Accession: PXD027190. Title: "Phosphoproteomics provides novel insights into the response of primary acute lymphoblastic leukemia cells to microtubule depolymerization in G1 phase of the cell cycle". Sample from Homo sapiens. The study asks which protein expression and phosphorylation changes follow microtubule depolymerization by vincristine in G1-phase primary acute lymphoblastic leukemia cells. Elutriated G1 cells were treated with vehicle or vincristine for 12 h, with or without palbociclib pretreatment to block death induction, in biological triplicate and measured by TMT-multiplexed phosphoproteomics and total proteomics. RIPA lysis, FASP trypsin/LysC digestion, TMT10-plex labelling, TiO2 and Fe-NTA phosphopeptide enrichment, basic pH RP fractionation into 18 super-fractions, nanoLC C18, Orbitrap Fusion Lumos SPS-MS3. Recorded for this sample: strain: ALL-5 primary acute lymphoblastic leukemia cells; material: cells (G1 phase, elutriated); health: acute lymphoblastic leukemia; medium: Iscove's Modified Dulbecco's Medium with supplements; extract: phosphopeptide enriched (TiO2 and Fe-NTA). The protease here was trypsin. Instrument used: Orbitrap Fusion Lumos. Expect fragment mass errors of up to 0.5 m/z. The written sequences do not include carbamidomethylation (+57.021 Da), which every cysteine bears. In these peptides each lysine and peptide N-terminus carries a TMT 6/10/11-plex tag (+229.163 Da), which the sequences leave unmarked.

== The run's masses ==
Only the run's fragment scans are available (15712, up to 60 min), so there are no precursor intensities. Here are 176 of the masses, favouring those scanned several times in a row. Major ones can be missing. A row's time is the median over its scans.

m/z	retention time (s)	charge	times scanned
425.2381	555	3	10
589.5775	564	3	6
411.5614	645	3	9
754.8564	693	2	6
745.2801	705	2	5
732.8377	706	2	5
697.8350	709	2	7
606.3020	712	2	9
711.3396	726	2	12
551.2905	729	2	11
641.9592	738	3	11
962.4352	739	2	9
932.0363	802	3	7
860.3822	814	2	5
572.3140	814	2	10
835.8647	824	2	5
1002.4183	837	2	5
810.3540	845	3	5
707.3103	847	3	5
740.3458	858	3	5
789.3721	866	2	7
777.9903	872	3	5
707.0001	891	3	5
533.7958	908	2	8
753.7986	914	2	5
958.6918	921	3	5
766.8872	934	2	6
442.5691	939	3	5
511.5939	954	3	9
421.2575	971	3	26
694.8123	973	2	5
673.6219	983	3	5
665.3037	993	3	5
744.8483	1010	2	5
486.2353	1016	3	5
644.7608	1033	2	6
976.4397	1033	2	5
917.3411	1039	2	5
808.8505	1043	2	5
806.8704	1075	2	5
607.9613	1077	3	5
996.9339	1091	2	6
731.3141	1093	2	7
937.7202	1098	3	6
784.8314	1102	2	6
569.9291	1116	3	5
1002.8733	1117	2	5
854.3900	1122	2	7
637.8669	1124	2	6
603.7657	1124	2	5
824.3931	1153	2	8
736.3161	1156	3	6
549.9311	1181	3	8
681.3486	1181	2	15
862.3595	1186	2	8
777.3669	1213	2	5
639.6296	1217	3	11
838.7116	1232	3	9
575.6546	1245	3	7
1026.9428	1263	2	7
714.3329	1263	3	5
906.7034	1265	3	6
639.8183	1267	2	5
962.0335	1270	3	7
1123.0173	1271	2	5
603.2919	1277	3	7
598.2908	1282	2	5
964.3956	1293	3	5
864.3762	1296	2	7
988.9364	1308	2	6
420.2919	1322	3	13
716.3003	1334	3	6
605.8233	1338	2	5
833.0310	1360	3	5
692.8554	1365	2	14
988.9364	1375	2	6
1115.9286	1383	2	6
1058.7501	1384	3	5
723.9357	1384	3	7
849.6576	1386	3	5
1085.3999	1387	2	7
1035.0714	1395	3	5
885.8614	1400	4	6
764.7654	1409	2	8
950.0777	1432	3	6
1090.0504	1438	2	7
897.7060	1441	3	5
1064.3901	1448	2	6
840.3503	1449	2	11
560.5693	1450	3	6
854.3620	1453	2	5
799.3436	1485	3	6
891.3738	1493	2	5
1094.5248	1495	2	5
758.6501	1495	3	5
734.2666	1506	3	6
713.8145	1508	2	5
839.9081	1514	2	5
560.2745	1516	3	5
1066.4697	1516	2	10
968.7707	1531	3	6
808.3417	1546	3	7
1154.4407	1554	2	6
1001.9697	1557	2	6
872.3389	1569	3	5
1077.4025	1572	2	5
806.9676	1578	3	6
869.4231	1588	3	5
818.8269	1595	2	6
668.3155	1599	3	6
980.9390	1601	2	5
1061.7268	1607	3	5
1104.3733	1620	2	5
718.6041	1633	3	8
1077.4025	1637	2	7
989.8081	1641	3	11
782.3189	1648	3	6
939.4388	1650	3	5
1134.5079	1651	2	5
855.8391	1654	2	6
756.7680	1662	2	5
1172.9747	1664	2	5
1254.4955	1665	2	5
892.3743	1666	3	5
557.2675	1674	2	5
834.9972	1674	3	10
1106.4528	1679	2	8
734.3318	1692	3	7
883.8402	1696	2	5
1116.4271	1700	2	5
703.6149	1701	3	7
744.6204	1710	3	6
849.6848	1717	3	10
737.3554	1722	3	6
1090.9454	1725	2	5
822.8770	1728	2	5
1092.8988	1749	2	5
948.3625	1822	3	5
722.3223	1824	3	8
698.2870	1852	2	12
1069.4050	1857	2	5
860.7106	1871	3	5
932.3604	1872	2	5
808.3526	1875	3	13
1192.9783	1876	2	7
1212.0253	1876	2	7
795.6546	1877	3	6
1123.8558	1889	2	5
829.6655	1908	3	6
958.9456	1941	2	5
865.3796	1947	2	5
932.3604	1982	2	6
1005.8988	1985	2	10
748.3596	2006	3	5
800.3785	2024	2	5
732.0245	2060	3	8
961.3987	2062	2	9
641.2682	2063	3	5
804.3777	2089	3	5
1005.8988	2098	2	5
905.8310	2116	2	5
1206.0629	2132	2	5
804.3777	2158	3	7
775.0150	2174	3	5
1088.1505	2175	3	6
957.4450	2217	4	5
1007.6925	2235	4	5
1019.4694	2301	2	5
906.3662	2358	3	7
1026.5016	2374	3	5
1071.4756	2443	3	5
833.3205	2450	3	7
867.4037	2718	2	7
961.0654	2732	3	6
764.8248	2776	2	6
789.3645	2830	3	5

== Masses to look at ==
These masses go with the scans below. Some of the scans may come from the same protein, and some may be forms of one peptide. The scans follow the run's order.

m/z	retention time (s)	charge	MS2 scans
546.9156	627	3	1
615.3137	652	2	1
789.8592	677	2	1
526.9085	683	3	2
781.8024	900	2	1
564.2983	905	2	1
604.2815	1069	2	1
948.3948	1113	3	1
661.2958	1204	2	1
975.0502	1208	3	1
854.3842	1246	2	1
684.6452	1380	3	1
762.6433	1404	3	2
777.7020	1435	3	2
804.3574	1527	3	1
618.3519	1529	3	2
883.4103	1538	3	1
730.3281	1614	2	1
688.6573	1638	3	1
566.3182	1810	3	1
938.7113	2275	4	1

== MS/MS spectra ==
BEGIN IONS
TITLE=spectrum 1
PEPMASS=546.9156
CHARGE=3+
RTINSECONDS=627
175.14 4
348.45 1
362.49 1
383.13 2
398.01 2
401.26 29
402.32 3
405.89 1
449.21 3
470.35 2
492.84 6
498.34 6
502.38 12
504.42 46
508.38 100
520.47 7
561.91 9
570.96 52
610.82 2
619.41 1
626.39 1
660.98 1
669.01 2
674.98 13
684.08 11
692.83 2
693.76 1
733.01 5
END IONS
Possible peptides:
  RSYSSSSSS[Phospho]PER [0.95]
From: Zinc finger Ran-binding domain-containing protein 2 (ZRANB2, O95218)
Fragment matches:
175.14: y1
383.13: y3-H2O
401.26: y3
402.32: y3 iso1
449.21: b6 2+
492.84: b7 2+
502.38: y9 2+
570.96: b9-H3PO4 2+
610.82: b9-H2O 2+
684.08: b11-H3PO4 2+
733.01: b11 2+

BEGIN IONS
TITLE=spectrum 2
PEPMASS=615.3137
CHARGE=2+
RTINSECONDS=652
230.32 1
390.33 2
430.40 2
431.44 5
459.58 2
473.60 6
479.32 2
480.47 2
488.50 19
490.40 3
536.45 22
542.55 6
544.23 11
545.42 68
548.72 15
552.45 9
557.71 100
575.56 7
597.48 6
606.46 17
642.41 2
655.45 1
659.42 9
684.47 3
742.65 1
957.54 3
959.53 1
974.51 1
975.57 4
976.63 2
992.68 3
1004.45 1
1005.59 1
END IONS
Possible peptides:
  SRS[Phospho]LSGTGR [0.40]
  SRSLS[Phospho]GTGR [0.30]
  S[Phospho]RSLSGTGR [0.15]
The peaks do not settle the modification site.
From: Uncharacterized protein KIAA0930 (KIAA0930, Q6ICG6)
Fragment matches for the leading candidate:
479.32: b8-H3PO4 2+
542.55: b3-H3PO4
606.46: parent-H2O 2+
655.45: b4-H3PO4
659.42: y7-H3PO4
957.54: b8-H3PO4

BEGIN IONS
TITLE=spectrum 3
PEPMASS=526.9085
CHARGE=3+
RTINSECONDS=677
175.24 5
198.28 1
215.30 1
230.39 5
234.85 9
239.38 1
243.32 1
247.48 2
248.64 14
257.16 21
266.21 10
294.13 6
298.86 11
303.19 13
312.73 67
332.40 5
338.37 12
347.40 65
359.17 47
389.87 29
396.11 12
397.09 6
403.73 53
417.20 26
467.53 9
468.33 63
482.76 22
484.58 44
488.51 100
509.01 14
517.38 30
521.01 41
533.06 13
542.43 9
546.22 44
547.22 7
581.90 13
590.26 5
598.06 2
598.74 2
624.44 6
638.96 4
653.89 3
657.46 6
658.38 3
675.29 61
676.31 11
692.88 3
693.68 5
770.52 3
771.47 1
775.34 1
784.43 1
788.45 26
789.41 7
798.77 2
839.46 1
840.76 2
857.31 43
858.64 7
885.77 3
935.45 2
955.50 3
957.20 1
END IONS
Possible peptides:
  EHQS[Phospho]LEENQR [0.99]
From: Ubiquitin carboxyl-terminal hydrolase 1 (USP1, O94782)
Fragment matches:
175.24: y1
248.64: b2 2+
303.19: y2
312.73: b3 2+
338.37: y5 2+
347.40: b4-H3PO4 2+
359.17: b1
396.11: b4 2+
403.73: b5-H3PO4 2+
417.20: y3
468.33: a2 or b6-H3PO4 2+
517.38: b6 2+
521.01: parent-H2O 3+
533.06: b7-H3PO4 2+ or y8-H2O 2+
542.43: y8 2+
546.22: y4
547.22: y4 iso1
581.90: b7 2+
590.26: b8-H3PO4 2+
624.44: b3
638.96: b8 2+
653.89: b9-H3PO4 2+
675.29: y5
676.31: y5 iso1
788.45: y6
789.41: y6 iso1
935.45: b6-H3PO4
955.50: y7

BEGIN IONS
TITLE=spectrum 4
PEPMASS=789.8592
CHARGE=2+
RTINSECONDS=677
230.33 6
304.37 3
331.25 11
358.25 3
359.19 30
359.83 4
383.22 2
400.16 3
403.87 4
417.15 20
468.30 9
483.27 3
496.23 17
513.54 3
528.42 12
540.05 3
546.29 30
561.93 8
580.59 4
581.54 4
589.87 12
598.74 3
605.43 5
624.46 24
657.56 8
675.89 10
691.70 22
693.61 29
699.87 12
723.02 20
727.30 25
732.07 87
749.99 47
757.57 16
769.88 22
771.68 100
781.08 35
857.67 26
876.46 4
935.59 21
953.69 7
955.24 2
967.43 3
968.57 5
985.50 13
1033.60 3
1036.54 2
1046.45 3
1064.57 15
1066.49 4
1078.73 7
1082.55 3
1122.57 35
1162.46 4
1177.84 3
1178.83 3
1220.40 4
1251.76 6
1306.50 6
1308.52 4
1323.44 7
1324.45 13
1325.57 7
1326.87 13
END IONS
Same neutral mass as scan 3, in a different charge state and at about the same time. Shared peaks include that scan's b1, b3, y3, y4 and y7.
Possible peptides:
  EHQS[Phospho]LEENQR [0.99]
From: Ubiquitin carboxyl-terminal hydrolase 1 (USP1, O94782)
Fragment matches:
331.25: a1
359.19: b1
400.16: y3-NH3
403.87: b5-H3PO4 2+
417.15: y3
468.30: a2
496.23: b2
546.29: y4
561.93: y9-H3PO4 2+
589.87: b8-H3PO4 2+
624.46: b3
781.08: parent-H2O 2+
876.46: a5
935.59: b6-H3PO4
955.24: y7
985.50: y8-H3PO4
1064.57: b7-H3PO4
1066.49: y8-NH3
1122.57: y9-H3PO4
1162.46: b7
1220.40: y9
1306.50: b9-H3PO4

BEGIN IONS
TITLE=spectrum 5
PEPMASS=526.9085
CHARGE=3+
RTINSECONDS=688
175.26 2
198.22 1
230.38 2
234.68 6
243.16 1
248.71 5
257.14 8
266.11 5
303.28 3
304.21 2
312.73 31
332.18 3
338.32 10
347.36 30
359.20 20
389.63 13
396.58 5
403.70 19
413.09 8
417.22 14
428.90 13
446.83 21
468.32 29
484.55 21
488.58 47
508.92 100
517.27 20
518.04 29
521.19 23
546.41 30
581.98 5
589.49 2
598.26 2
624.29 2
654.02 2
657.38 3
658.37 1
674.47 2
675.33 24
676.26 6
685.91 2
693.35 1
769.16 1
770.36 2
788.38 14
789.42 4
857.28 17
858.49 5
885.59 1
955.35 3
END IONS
The same precursor as scan 3 and at about the same time. Shared peaks include that scan's y1, y2, y3, y4, y5, y5 2+, y6 and y7.
Possible peptides:
  EHQS[Phospho]LEENQR [0.99]
From: Ubiquitin carboxyl-terminal hydrolase 1 (USP1, O94782)
Fragment matches:
175.26: y1
248.71: b2 2+
303.28: y2
312.73: b3 2+
338.32: y5 2+
347.36: b4-H3PO4 2+
359.20: b1
403.70: b5-H3PO4 2+
417.22: y3
468.32: a2 or b6-H3PO4 2+
517.27: b6 2+
521.19: parent-H2O 3+
546.41: y4
581.98: b7 2+
624.29: b3
657.38: y5-H2O
658.37: y5-H2O iso1
675.33: y5
676.26: y5 iso1
693.35: b4-H3PO4
788.38: y6
789.42: y6 iso1
955.35: y7

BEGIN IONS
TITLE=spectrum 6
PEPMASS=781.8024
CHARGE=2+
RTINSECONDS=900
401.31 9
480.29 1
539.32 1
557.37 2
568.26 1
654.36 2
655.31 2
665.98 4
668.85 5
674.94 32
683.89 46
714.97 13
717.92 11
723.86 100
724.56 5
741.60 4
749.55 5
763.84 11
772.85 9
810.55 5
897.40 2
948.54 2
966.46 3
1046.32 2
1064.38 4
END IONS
Possible peptides:
  SYSSSS[Phospho]SS[Phospho]PER [0.70]
  SYSSS[Phospho]SSS[Phospho]PER [0.10]
  other [0.20]
The peaks do not settle the modification site.
From: Zinc finger Ran-binding domain-containing protein 2 (ZRANB2, O95218), if the peptide is right
Fragment matches for the leading candidate:
401.31: y3
480.29: b2
539.32: a3
557.37: y5-H3PO4
568.26: y4
654.36: b4
655.31: y5
741.60: b5
772.85: parent-H2O 2+
810.55: b6-H3PO4
897.40: b7-H3PO4
1064.38: b8-H3PO4

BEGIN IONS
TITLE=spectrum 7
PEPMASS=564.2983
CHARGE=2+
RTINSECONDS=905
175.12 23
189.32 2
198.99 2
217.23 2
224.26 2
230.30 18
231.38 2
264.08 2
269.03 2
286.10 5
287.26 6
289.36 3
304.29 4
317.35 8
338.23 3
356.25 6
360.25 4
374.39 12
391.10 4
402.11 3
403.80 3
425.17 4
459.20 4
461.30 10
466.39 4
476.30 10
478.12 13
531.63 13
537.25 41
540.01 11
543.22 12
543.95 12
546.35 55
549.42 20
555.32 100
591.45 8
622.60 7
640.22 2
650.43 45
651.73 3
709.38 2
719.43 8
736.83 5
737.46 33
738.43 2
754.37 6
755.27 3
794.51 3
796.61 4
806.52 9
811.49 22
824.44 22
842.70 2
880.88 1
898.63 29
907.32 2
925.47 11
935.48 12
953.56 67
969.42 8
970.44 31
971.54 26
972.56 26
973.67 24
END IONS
Possible peptides:
  SGYLSSER [0.99]
From: Ezrin (EZR, P15311)
Fragment matches:
175.12: y1
286.10: y2-H2O
289.36: a1
304.29: y2
317.35: b1
356.25: b2-H2O
374.39: b2
391.10: y3
461.30: y4-NH3
537.25: b3
555.32: parent-H2O 2+
591.45: y5
650.43: b4
719.43: b5-H2O
737.46: b5
738.43: b5 iso1
754.37: y6
755.27: y6 iso1
794.51: y7-NH3
806.52: b6-H2O
811.49: y7
824.44: b6
935.48: b7-H2O
953.56: b7

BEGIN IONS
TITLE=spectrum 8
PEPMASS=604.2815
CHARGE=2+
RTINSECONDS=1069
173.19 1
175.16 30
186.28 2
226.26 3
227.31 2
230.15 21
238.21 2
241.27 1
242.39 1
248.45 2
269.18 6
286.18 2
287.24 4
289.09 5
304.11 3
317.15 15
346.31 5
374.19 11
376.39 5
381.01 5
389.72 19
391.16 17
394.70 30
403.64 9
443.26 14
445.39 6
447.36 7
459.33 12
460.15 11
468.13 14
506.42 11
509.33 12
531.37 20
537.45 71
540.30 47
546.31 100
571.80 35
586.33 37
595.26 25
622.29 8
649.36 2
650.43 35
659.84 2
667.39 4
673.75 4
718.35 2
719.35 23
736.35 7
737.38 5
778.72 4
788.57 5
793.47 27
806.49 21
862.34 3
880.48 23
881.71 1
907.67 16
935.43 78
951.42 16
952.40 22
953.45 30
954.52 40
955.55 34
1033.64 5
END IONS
Compared with scan 7, the neutral mass is about 79.97 Da heavier. The peaks in common include that scan's b1, b2, b3, b4, y1 and y2. Moved by the same mass: scan 7's b7 to 1033.64.
Possible peptides:
  SGYLSS[Phospho]ER [0.65]
  SGYLS[Phospho]SER [0.30]
The peaks do not settle the modification site.
From: Ezrin (EZR, P15311)
Fragment matches for the leading candidate:
175.16: y1
286.18: y2-H2O
289.09: a1
304.11: y2
317.15: b1
346.31: a2
374.19: b2
509.33: a3
537.45: b3
595.26: parent-H2O 2+
650.43: b4
719.35: b5-H2O
736.35: y6-H3PO4
793.47: y7-H3PO4
806.49: b6-H3PO4
935.43: b7-H3PO4
1033.64: b7

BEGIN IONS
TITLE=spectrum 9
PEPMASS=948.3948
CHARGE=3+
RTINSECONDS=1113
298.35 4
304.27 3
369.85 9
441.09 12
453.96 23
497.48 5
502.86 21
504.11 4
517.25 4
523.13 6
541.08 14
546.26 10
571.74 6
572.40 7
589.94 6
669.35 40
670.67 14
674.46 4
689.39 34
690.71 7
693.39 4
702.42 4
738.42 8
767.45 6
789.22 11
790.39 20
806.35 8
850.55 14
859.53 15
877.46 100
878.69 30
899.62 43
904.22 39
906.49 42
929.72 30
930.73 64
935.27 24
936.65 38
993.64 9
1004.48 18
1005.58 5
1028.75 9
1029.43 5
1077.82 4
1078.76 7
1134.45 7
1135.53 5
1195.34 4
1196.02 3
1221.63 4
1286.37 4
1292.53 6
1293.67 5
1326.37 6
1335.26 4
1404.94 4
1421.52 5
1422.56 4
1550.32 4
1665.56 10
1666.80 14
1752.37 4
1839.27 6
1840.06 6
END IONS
Possible peptides:
  VSTGDTSPCGTEEDSSPAS[Phospho]PMHER [0.98]
From: Uncharacterized protein KIAA0930 (KIAA0930, Q6ICG6)
Fragment matches:
304.27: y2
369.85: y6-H3PO4 2+
441.09: y3
453.96: y8-H3PO4 2+
497.48: y9-H3PO4 2+
502.86: y8 2+
517.25: b3
541.08: y10-H3PO4 2+
546.26: y9 2+ or a4
572.40: y4
589.94: y10 2+
669.35: y5
689.39: b5
702.42: b12-H2O 2+
738.42: y6-H3PO4
790.39: b6
806.35: y15-H3PO4 2+ or y23-H3PO4 3+
859.53: b7-H2O
877.46: b7
906.49: y8-H3PO4
935.27: y16 2+
1004.48: y8 or b18 2+
1028.75: y19-H3PO4 2+
1077.82: y19 2+
1134.45: b9
1221.63: b22-H3PO4 2+
1286.37: b23-H3PO4 2+
1292.53: b11
1293.67: b11 iso1
1335.26: b23 2+
1421.52: b12

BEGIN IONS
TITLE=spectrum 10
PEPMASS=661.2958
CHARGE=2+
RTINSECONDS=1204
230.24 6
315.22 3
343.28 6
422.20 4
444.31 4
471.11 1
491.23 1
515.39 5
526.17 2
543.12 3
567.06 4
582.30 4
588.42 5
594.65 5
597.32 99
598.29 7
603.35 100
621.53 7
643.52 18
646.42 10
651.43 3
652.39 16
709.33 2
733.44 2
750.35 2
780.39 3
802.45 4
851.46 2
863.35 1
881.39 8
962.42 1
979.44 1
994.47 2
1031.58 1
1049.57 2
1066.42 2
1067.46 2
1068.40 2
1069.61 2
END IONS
Possible peptides:
  LTAMSS[Phospho]CSR [0.95]
From: Chromobox protein homolog 2 (CBX2, Q14781)
Fragment matches:
315.22: a1
343.28: b1
422.20: y3
444.31: b2
491.23: y4-H3PO4
515.39: b3
646.42: b4
652.39: parent-H2O 2+
709.33: y6-H3PO4
733.44: b5
780.39: y7-H3PO4
802.45: b6-H3PO4
881.39: y8-H3PO4
1049.57: b8-H3PO4

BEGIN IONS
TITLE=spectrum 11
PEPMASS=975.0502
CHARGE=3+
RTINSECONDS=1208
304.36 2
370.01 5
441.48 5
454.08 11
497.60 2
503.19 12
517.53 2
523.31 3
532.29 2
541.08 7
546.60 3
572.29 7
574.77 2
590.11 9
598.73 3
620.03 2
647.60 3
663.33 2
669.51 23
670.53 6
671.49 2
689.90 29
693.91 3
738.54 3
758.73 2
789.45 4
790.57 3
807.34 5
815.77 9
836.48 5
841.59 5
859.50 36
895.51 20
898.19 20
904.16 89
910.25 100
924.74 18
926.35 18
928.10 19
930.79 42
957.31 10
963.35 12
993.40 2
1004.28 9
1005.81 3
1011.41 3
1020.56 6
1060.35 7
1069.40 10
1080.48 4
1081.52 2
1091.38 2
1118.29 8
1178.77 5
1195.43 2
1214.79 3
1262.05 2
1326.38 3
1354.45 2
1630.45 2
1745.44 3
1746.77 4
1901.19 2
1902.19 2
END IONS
Relative to scan 9, the neutral mass is about 79.97 Da heavier. Shared peaks include scan 9's y4, y5, y8 2+ and y10 2+. Shifted by that mass, divided by the ion's charge: scan 9's b7 to 957.31, y19 2+ to 1118.29.
Possible peptides:
  VSTGDTS[Phospho]PCGTEEDSSPAS[Phospho]PMHER [0.80]
  VSTGDTS[Phospho]PCGTEEDSS[Phospho]PASPMHER [0.10]
The peaks do not settle the modification site.
From: Uncharacterized protein KIAA0930 (KIAA0930, Q6ICG6)
Fragment matches for the leading candidate:
454.08: y7 2+ or y8-H3PO4 2+
503.19: y8 2+
572.29: y4
590.11: y10 2+
669.51: y5
670.53: y5 iso1
815.77: b13 2+
836.48: y6
859.50: b7-H3PO4
926.35: y16-H2O 2+
957.31: b7
993.40: y9-H3PO4
1004.28: y8
1069.40: y19-H3PO4 2+
1080.48: y10-H3PO4
1081.52: y10-H3PO4 iso1
1091.38: y9
1118.29: y19 2+
1195.43: y11-H3PO4
1326.38: b23-H3PO4 2+
1630.45: b13

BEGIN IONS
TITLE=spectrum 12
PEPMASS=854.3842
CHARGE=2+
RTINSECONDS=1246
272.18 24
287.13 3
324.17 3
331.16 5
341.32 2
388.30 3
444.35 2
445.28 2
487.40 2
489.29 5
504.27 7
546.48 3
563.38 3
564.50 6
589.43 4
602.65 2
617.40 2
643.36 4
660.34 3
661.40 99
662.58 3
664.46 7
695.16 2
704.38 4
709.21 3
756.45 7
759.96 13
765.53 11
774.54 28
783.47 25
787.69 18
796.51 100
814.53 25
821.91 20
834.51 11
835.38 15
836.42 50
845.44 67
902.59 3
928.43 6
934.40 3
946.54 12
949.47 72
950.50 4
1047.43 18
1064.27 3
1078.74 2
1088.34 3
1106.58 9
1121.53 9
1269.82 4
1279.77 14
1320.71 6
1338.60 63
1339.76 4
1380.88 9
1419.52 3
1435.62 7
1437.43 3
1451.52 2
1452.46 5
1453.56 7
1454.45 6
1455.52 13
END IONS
Possible peptides:
  TGTGDIATCYS[Phospho]PR [0.99]
From: Rho guanine nucleotide exchange factor 12 (ARHGEF12, Q9NZN5)
Fragment matches:
272.18: y2
331.16: b1
341.32: y3-H3PO4
388.30: b2
489.29: b3
504.27: y4-H3PO4
546.48: b4
643.36: b5-H2O
661.40: b5
662.58: b5 iso1
664.46: y5-H3PO4
756.45: b6-H2O
774.54: b6
836.42: y7-H3PO4
845.44: parent-H2O 2+
928.43: b8-H2O
934.40: y7
946.54: b8
949.47: y8-H3PO4
950.50: y8-H3PO4 iso1
1047.43: y8
1106.58: b9
1121.53: y10-H3PO4
1320.71: y11
1338.60: b11-H3PO4
1339.76: b11-H3PO4 iso1
1435.62: b12-H3PO4

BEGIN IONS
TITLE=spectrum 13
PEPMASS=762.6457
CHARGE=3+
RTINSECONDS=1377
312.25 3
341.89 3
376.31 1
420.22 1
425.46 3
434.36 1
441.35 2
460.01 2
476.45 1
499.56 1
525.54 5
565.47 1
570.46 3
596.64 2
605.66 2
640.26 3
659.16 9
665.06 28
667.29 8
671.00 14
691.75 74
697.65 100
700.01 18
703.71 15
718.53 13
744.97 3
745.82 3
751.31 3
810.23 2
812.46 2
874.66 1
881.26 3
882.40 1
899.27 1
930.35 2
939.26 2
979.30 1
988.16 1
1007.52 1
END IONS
Possible peptides:
  RLS[Phospho]NS[Phospho]SLCS[Phospho]IEEEHR [0.30]
  RLS[Phospho]NS[Phospho]S[Phospho]LCSIEEEHR [0.25]
  RLS[Phospho]NSS[Phospho]LCS[Phospho]IEEEHR [0.25]
  RLSNS[Phospho]S[Phospho]LCS[Phospho]IEEEHR [0.10]
The peaks do not settle the modification site.
From: Ral GTPase-activating protein subunit alpha-2 (RALGAPA2, Q2PPJ7)
Fragment matches for the leading candidate:
312.25: y2
341.89: b4-H3PO4 2+
425.46: b5-H3PO4 2+
525.54: b7-H3PO4 2+
744.97: y11-H2O 2+

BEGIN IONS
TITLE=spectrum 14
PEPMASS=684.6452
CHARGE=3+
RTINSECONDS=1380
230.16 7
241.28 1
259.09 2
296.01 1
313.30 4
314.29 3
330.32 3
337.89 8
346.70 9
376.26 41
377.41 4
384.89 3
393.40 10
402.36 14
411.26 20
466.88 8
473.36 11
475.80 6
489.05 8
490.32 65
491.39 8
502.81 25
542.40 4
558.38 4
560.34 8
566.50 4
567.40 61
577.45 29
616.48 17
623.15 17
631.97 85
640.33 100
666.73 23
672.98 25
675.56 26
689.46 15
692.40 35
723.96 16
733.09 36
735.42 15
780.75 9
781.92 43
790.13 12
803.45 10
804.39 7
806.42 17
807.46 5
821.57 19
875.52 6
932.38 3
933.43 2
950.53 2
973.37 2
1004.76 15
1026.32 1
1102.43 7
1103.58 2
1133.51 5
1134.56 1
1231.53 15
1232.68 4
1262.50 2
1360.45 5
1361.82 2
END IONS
Possible peptides:
  YNLDAS[Phospho]EEEDSNK [0.99]
From: Zinc finger Ran-binding domain-containing protein 2 (ZRANB2, O95218)
Fragment matches:
346.70: y4 2+
376.26: y1
377.41: y1 iso1
393.40: b1
411.26: y5 2+
466.88: y6-H2O 2+
473.36: y2-NH3
475.80: y6 2+
490.32: y2
491.39: y2 iso1
502.81: b7-H3PO4 2+
560.34: y3-NH3
567.40: b8-H3PO4 2+
577.45: y3
616.48: b8 2+
631.97: b9-H3PO4 2+
689.46: b10-H3PO4 2+
692.40: y4
733.09: b11-H3PO4 2+
735.42: b4
781.92: b11 2+
790.13: b12-H3PO4 2+
803.45: y5-H2O
806.42: b5
807.46: b5 iso1
821.57: y5 or y12-H2O 2+
875.52: b6-H3PO4
932.38: y6-H2O
950.53: y6
973.37: b6
1102.43: b7
1103.58: b7 iso1
1133.51: b8-H3PO4
1134.56: b8-H3PO4 iso1
1231.53: b8
1232.68: b8 iso1
1262.50: b9-H3PO4
1360.45: b9

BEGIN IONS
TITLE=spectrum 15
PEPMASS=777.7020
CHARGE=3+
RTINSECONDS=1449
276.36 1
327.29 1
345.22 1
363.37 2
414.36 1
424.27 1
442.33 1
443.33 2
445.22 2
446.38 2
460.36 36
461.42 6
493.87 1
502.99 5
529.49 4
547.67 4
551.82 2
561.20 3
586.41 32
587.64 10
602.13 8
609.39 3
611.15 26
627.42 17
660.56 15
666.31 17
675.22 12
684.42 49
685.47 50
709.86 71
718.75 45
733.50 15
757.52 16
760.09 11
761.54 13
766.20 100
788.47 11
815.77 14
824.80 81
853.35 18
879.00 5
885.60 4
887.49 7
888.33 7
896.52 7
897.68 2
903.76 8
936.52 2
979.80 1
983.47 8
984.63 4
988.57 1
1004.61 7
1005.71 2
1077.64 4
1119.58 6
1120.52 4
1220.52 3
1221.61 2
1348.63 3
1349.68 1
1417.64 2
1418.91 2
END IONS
Possible peptides:
  SETIQDTDTQSLVGS[Phospho]PSTR [0.98]
From: Rho guanine nucleotide exchange factor 12 (ARHGEF12, Q9NZN5)
Fragment matches:
276.36: y2
363.37: y3
460.36: y4
461.42: y4 iso1
586.41: y6-H3PO4
602.13: b9-H2O 2+
609.39: y5-H2O
611.15: b9 2+
627.42: y5
660.56: b4
675.22: b10 2+
684.42: y6
685.47: y7-H3PO4
718.75: b11 2+
766.20: b12-H2O 2+
788.47: b5
815.77: b13-H2O 2+
824.80: b13 2+
853.35: b14 2+
887.49: b15-H3PO4 2+
896.52: y8
897.68: y8 iso1
903.76: b6
983.47: y9
984.63: y9 iso1
1004.61: b7
1005.71: b7 iso1
1119.58: b8
1120.52: b8 iso1
1220.52: b9
1221.61: b9 iso1
1348.63: b10
1349.68: b10 iso1

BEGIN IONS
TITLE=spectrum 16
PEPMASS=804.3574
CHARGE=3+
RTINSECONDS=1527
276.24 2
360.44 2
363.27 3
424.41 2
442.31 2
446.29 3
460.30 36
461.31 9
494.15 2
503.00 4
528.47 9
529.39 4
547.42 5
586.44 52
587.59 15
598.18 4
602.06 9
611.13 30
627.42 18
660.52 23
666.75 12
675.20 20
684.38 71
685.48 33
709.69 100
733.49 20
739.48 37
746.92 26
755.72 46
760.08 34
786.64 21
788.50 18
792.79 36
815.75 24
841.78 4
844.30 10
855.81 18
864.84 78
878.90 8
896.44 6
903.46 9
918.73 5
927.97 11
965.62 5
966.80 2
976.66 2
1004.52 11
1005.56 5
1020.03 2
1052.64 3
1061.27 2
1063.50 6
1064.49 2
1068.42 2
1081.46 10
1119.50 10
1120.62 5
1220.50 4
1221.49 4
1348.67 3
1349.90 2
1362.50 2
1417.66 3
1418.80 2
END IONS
Relative to scan 15, the neutral mass is about 79.97 Da heavier. The peaks in common include scan 15's b10, b10 2+, y2, y3, y4, y5, y6 and y8. Moved by the same mass, divided by the ion's charge: that scan's b13 2+ to 864.84, y9 to 1063.50.
Possible peptides:
  SETIQDTDTQS[Phospho]LVGS[Phospho]PSTR [0.98]
From: Rho guanine nucleotide exchange factor 12 (ARHGEF12, Q9NZN5)
Fragment matches:
276.24: y2
363.27: y3
446.29: b2
460.30: y4
461.31: y4 iso1
586.44: y6-H3PO4
587.59: y6-H3PO4 iso1
602.06: b9-H2O 2+
611.13: b9 2+
627.42: y5
660.52: b4
675.20: b10 2+
684.38: y6
685.48: y6 iso1
709.69: b11-H3PO4 2+
788.50: b5
815.75: b13-H3PO4 2+
844.30: b14-H3PO4 2+
864.84: b13 2+
896.44: y8
903.46: b6
965.62: y9-H3PO4
966.80: y9-H3PO4 iso1
1004.52: b7
1005.56: b7 iso1
1063.50: y9
1064.49: y9 iso1
1220.50: b9
1221.49: b9 iso1
1348.67: b10
1417.66: b11-H3PO4
1418.80: b11-H3PO4 iso1

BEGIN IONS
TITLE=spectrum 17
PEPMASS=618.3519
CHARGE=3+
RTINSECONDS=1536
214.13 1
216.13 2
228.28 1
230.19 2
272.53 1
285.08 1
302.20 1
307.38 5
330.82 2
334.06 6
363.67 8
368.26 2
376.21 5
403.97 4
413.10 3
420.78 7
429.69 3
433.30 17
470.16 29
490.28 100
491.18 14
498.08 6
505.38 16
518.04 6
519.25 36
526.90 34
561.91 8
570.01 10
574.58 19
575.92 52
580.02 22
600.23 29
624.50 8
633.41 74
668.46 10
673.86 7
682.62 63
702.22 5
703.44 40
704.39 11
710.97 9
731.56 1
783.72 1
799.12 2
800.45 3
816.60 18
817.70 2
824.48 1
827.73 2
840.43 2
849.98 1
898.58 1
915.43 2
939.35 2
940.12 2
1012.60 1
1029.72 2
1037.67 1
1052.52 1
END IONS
Possible peptides:
  RASS[Phospho]LNVLNVGGK [0.50]
  RAS[Phospho]SLNVLNVGGK [0.45]
The peaks do not settle the modification site.
From: Isoform J of Kinesin light chain 1 (KLC1, Q07866-4) (or a close relative)
Fragment matches for the leading candidate:
307.38: b4-H3PO4 2+
363.67: b5-H3PO4 2+
376.21: y1
420.78: b6-H3PO4 2+
433.30: y2
470.16: b6 2+ or b7-H3PO4 2+
490.28: y3
491.18: y3 iso1
519.25: b7 2+
526.90: b8-H3PO4 2+
575.92: b8 2+
682.62: b10 2+
703.44: y5
704.39: y5 iso1
710.97: b11 2+
816.60: y6
817.70: y6 iso1

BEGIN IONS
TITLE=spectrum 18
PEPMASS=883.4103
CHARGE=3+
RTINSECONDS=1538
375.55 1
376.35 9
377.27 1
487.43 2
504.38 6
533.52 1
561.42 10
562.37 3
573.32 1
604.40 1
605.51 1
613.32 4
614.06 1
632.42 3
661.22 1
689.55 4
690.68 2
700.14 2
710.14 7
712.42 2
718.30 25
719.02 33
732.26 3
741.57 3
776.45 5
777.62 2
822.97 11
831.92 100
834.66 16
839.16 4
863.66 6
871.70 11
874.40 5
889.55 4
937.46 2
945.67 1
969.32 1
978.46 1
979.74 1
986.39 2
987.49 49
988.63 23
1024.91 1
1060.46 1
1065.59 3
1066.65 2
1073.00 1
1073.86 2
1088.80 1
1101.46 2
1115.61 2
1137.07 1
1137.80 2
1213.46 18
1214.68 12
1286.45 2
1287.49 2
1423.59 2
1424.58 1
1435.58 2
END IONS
Possible peptides:
  SSSTS[Phospho]DIPEPLCSDSSQGQK [0.30]
  SSS[Phospho]TSDIPEPLCSDSSQGQK [0.30]
  SS[Phospho]STSDIPEPLCSDSSQGQK [0.20]
  S[Phospho]SSTSDIPEPLCSDSSQGQK [0.10]
The peaks do not settle the modification site.
From: Ral GTPase-activating protein subunit alpha-2 (RALGAPA2, Q2PPJ7)
Fragment matches for the leading candidate:
376.35: y1
377.27: y1 iso1
504.38: y2
561.42: y3
562.37: y3 iso1
613.32: y9 2+
689.55: y4
690.68: y4 iso1
718.30: y11 2+
863.66: y6
874.40: b6
889.55: b7-H3PO4
987.49: b7
988.63: b7 iso1
1065.59: y8
1066.65: y8 iso1
1115.61: b9-H3PO4
1213.46: b9
1423.59: b11
1424.58: b11 iso1

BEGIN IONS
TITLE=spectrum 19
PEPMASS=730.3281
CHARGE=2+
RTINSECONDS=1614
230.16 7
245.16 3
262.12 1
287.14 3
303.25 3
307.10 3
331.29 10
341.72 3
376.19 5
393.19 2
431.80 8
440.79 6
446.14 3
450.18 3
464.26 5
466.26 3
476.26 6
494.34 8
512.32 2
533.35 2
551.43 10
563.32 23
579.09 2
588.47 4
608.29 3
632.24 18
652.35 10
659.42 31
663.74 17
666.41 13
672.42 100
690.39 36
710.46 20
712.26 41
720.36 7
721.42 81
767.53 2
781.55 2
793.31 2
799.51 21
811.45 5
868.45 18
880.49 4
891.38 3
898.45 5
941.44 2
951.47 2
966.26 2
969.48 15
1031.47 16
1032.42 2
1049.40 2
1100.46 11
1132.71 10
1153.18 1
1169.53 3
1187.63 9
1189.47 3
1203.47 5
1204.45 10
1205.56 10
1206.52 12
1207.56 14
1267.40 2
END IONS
Possible peptides:
  TYS[Phospho]FTSAMSR [0.99]
From: Ral GTPase-activating protein subunit alpha-2 (RALGAPA2, Q2PPJ7)
Fragment matches:
245.16: y2-NH3
303.25: a1
331.29: b1
376.19: y3-NH3
393.19: y3
464.26: y4
466.26: a2
476.26: b2-H2O
494.34: b2
533.35: y5-H2O
551.43: y5
563.32: b3-H3PO4
652.35: y6
710.46: b4-H3PO4
721.42: parent-H2O 2+
799.51: y7
811.45: b5-H3PO4
868.45: y8-H3PO4
891.38: b5-H2O
898.45: b6-H3PO4
966.26: y8
969.48: b7-H3PO4
1031.47: y9-H3PO4
1032.42: y9-H3PO4 iso1
1049.40: b7-H2O
1100.46: b8-H3PO4
1187.63: b9-H3PO4

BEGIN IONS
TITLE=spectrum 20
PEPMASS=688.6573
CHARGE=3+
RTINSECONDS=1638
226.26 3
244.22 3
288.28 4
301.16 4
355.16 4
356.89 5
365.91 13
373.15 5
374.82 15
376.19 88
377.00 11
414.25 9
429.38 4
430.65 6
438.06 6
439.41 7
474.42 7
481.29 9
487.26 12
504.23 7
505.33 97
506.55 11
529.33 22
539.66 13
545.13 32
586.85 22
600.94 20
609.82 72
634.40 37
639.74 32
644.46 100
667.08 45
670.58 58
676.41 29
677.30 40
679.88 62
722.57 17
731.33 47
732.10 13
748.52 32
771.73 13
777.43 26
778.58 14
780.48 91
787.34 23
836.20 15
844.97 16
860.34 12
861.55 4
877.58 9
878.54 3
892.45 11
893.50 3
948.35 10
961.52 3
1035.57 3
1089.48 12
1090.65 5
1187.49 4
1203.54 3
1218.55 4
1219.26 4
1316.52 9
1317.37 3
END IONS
Possible peptides:
  ALDFTDS[Phospho]QENEEK [0.98]
From: Ubiquitin carboxyl-terminal hydrolase 1 (USP1, O94782)
Fragment matches:
301.16: b1
374.82: y4 2+
376.19: y1
377.00: y1 iso1
414.25: b2
439.41: y5 2+
481.29: b7-H3PO4 2+
487.26: y2-H2O
505.33: y2
529.33: b3
586.85: y7 2+
609.82: b9-H3PO4 2+
634.40: y3
644.46: y8 2+
667.08: b10-H3PO4 2+
676.41: b4
731.33: b11-H3PO4 2+
748.52: y4
777.43: b5
778.58: b5 iso1
780.48: b11 2+
844.97: b12 2+
860.34: y5-NH3
877.58: y5
878.54: y5 iso1
892.45: b6
893.50: b6 iso1
961.52: b7-H3PO4
1089.48: b8-H3PO4
1090.65: b8-H3PO4 iso1
1187.49: b8
1218.55: b9-H3PO4
1316.52: b9
1317.37: b9 iso1

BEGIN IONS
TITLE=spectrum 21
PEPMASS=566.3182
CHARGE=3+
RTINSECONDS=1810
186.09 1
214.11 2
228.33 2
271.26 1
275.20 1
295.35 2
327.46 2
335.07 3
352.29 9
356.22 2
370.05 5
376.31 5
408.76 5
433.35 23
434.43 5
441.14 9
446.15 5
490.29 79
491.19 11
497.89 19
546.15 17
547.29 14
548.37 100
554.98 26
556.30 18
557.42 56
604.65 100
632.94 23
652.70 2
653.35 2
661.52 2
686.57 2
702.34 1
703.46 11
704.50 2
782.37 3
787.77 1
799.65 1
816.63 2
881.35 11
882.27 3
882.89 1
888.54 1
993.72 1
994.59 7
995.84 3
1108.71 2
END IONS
Possible peptides:
  AS[Phospho]SLNVLNVGGK [0.65]
  ASS[Phospho]LNVLNVGGK [0.30]
The peaks do not settle the modification site.
From: Isoform J of Kinesin light chain 1 (KLC1, Q07866-4) (or a close relative)
Fragment matches for the leading candidate:
295.35: y4 2+
352.29: y5 2+
376.31: y1
408.76: y6 2+
433.35: y2
434.43: y2 iso1
441.14: b6 2+
490.29: y3
491.19: y3 iso1
497.89: b7 2+
546.15: b8-H2O 2+ or b8-NH3 2+
554.98: b8 2+
604.65: b9 2+
632.94: b10 2+
661.52: b11 2+
703.46: y5
704.50: y5 iso1
782.37: b5
881.35: b6
882.27: b6 iso1
994.59: b7
1108.71: b8

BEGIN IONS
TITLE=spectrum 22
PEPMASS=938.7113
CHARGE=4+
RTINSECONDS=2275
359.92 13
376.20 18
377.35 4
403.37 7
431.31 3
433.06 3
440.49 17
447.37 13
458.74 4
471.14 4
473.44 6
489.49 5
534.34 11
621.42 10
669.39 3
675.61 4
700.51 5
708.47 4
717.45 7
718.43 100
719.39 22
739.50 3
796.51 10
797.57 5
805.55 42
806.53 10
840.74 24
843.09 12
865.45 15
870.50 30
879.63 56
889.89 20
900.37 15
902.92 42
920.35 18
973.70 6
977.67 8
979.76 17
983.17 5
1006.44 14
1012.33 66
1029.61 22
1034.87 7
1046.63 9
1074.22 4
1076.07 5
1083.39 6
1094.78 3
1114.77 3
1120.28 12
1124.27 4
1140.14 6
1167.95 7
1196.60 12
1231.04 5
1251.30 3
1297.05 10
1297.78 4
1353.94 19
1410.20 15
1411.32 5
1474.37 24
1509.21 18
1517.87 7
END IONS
Possible peptides:
  HSVTAAT[Phospho]PPPS[Phospho]PTSGESGDLLSNLLQSPSSAK [0.55]
  HSVTAATPPPS[Phospho]PTS[Phospho]GESGDLLSNLLQSPSSAK [0.05]
  HSVTAATPPPS[Phospho]PTSGES[Phospho]GDLLSNLLQSPSSAK [0.05]
  HS[Phospho]VTAATPPPS[Phospho]PTSGESGDLLSNLLQSPSSAK [0.05]
  other [0.30]
The peaks do not settle the modification site.
From: Exportin-6 (XPO6, Q96QU8), if the peptide is right
Fragment matches for the leading candidate:
359.92: y5 2+
376.20: y1
377.35: y1 iso1
403.37: y6 2+
440.49: b7-H3PO4 2+
447.37: y2
534.34: y3
621.42: y4
669.39: b11-H3PO4 2+
700.51: y5-H2O
718.43: y5
719.39: y5 iso1
796.51: b6
797.57: b6 iso1
805.55: y6
806.53: y6 iso1
840.74: b15-H3PO4 2+
879.63: b7-H3PO4
889.89: b15 2+
1029.61: y8-NH3
1034.87: b19-H3PO4 2+
1046.63: y8
1083.39: b19 2+
1140.14: b20 2+
1196.60: b21 2+
1231.04: b22-H2O 2+
1297.05: b23 2+
1353.94: b24 2+
1410.20: b25 2+
1474.37: b26 2+

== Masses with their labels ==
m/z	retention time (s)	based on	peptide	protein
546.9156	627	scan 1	RSYSSSSSS[Phospho]PER	ZRANB2
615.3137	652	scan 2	SRS[Phospho]LSGTGR (site uncertain)	KIAA0930
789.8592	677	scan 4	EHQS[Phospho]LEENQR	USP1
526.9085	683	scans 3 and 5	EHQS[Phospho]LEENQR	USP1
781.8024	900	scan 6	SYSSSS[Phospho]SS[Phospho]PER (uncertain)	ZRANB2, if the peptide is right
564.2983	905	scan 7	SGYLSSER	EZR
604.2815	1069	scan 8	SGYLSS[Phospho]ER (site uncertain)	EZR
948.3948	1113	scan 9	VSTGDTSPCGTEEDSSPAS[Phospho]PMHER	KIAA0930
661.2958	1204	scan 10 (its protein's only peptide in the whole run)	LTAMSS[Phospho]CSR	CBX2 (rests on one peptide)
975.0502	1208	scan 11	VSTGDTS[Phospho]PCGTEEDSSPAS[Phospho]PMHER (site uncertain)	KIAA0930
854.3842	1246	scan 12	TGTGDIATCYS[Phospho]PR	ARHGEF12
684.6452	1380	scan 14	YNLDAS[Phospho]EEEDSNK	ZRANB2
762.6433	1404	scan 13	RLS[Phospho]NS[Phospho]SLCS[Phospho]IEEEHR (site uncertain)	RALGAPA2
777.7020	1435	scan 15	SETIQDTDTQSLVGS[Phospho]PSTR	ARHGEF12
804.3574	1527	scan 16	SETIQDTDTQS[Phospho]LVGS[Phospho]PSTR	ARHGEF12
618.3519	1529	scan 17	RASS[Phospho]LNVLNVGGK (site uncertain)	KLC1 (or a close relative)
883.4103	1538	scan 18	SSSTS[Phospho]DIPEPLCSDSSQGQK (site uncertain)	RALGAPA2
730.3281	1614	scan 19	TYS[Phospho]FTSAMSR	RALGAPA2
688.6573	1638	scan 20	ALDFTDS[Phospho]QENEEK	USP1
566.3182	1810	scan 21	AS[Phospho]SLNVLNVGGK (site uncertain)	KLC1 (or a close relative)
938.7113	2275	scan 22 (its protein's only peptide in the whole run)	HSVTAAT[Phospho]PPPS[Phospho]PTSGESGDLLSNLLQSPSSAK (uncertain)	XPO6, if the peptide is right (rests on one peptide)

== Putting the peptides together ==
- Scans 1 and 14: 2 peptides of Zinc finger Ran-binding domain-containing protein 2 (ZRANB2, O95218). These scans cover residues 183-195 and 272-283 of its 330 residues. Scan 6 may belong here too.
- Scans 2, 9 and 11: 2 peptides of Uncharacterized protein KIAA0930 (KIAA0930, Q6ICG6). These scans cover residues 261-284 and 349-357 of its 404 residues.
- Scans 3, 4, 5 and 20: 2 peptides of Ubiquitin carboxyl-terminal hydrolase 1 (USP1, O94782). These scans cover residues 36-48 and 289-298 of its 785 residues.
- Scans 12, 15 and 16: 2 peptides of Rho guanine nucleotide exchange factor 12 (ARHGEF12, Q9NZN5). These scans cover residues 327-345 and 1317-1329 of its 1544 residues.
- Scans 13, 18 and 19: 3 peptides of Ral GTPase-activating protein subunit alpha-2 (RALGAPA2, Q2PPJ7). These scans cover residues 371-385, 484-493 and 764-783 of its 1873 residues.
- Scans 17 and 21: 2 peptides of Isoform J of Kinesin light chain 1 (KLC1, Q07866-4). These scans cover residues 597-609 of its 637 residues. Each could also come from a close relative.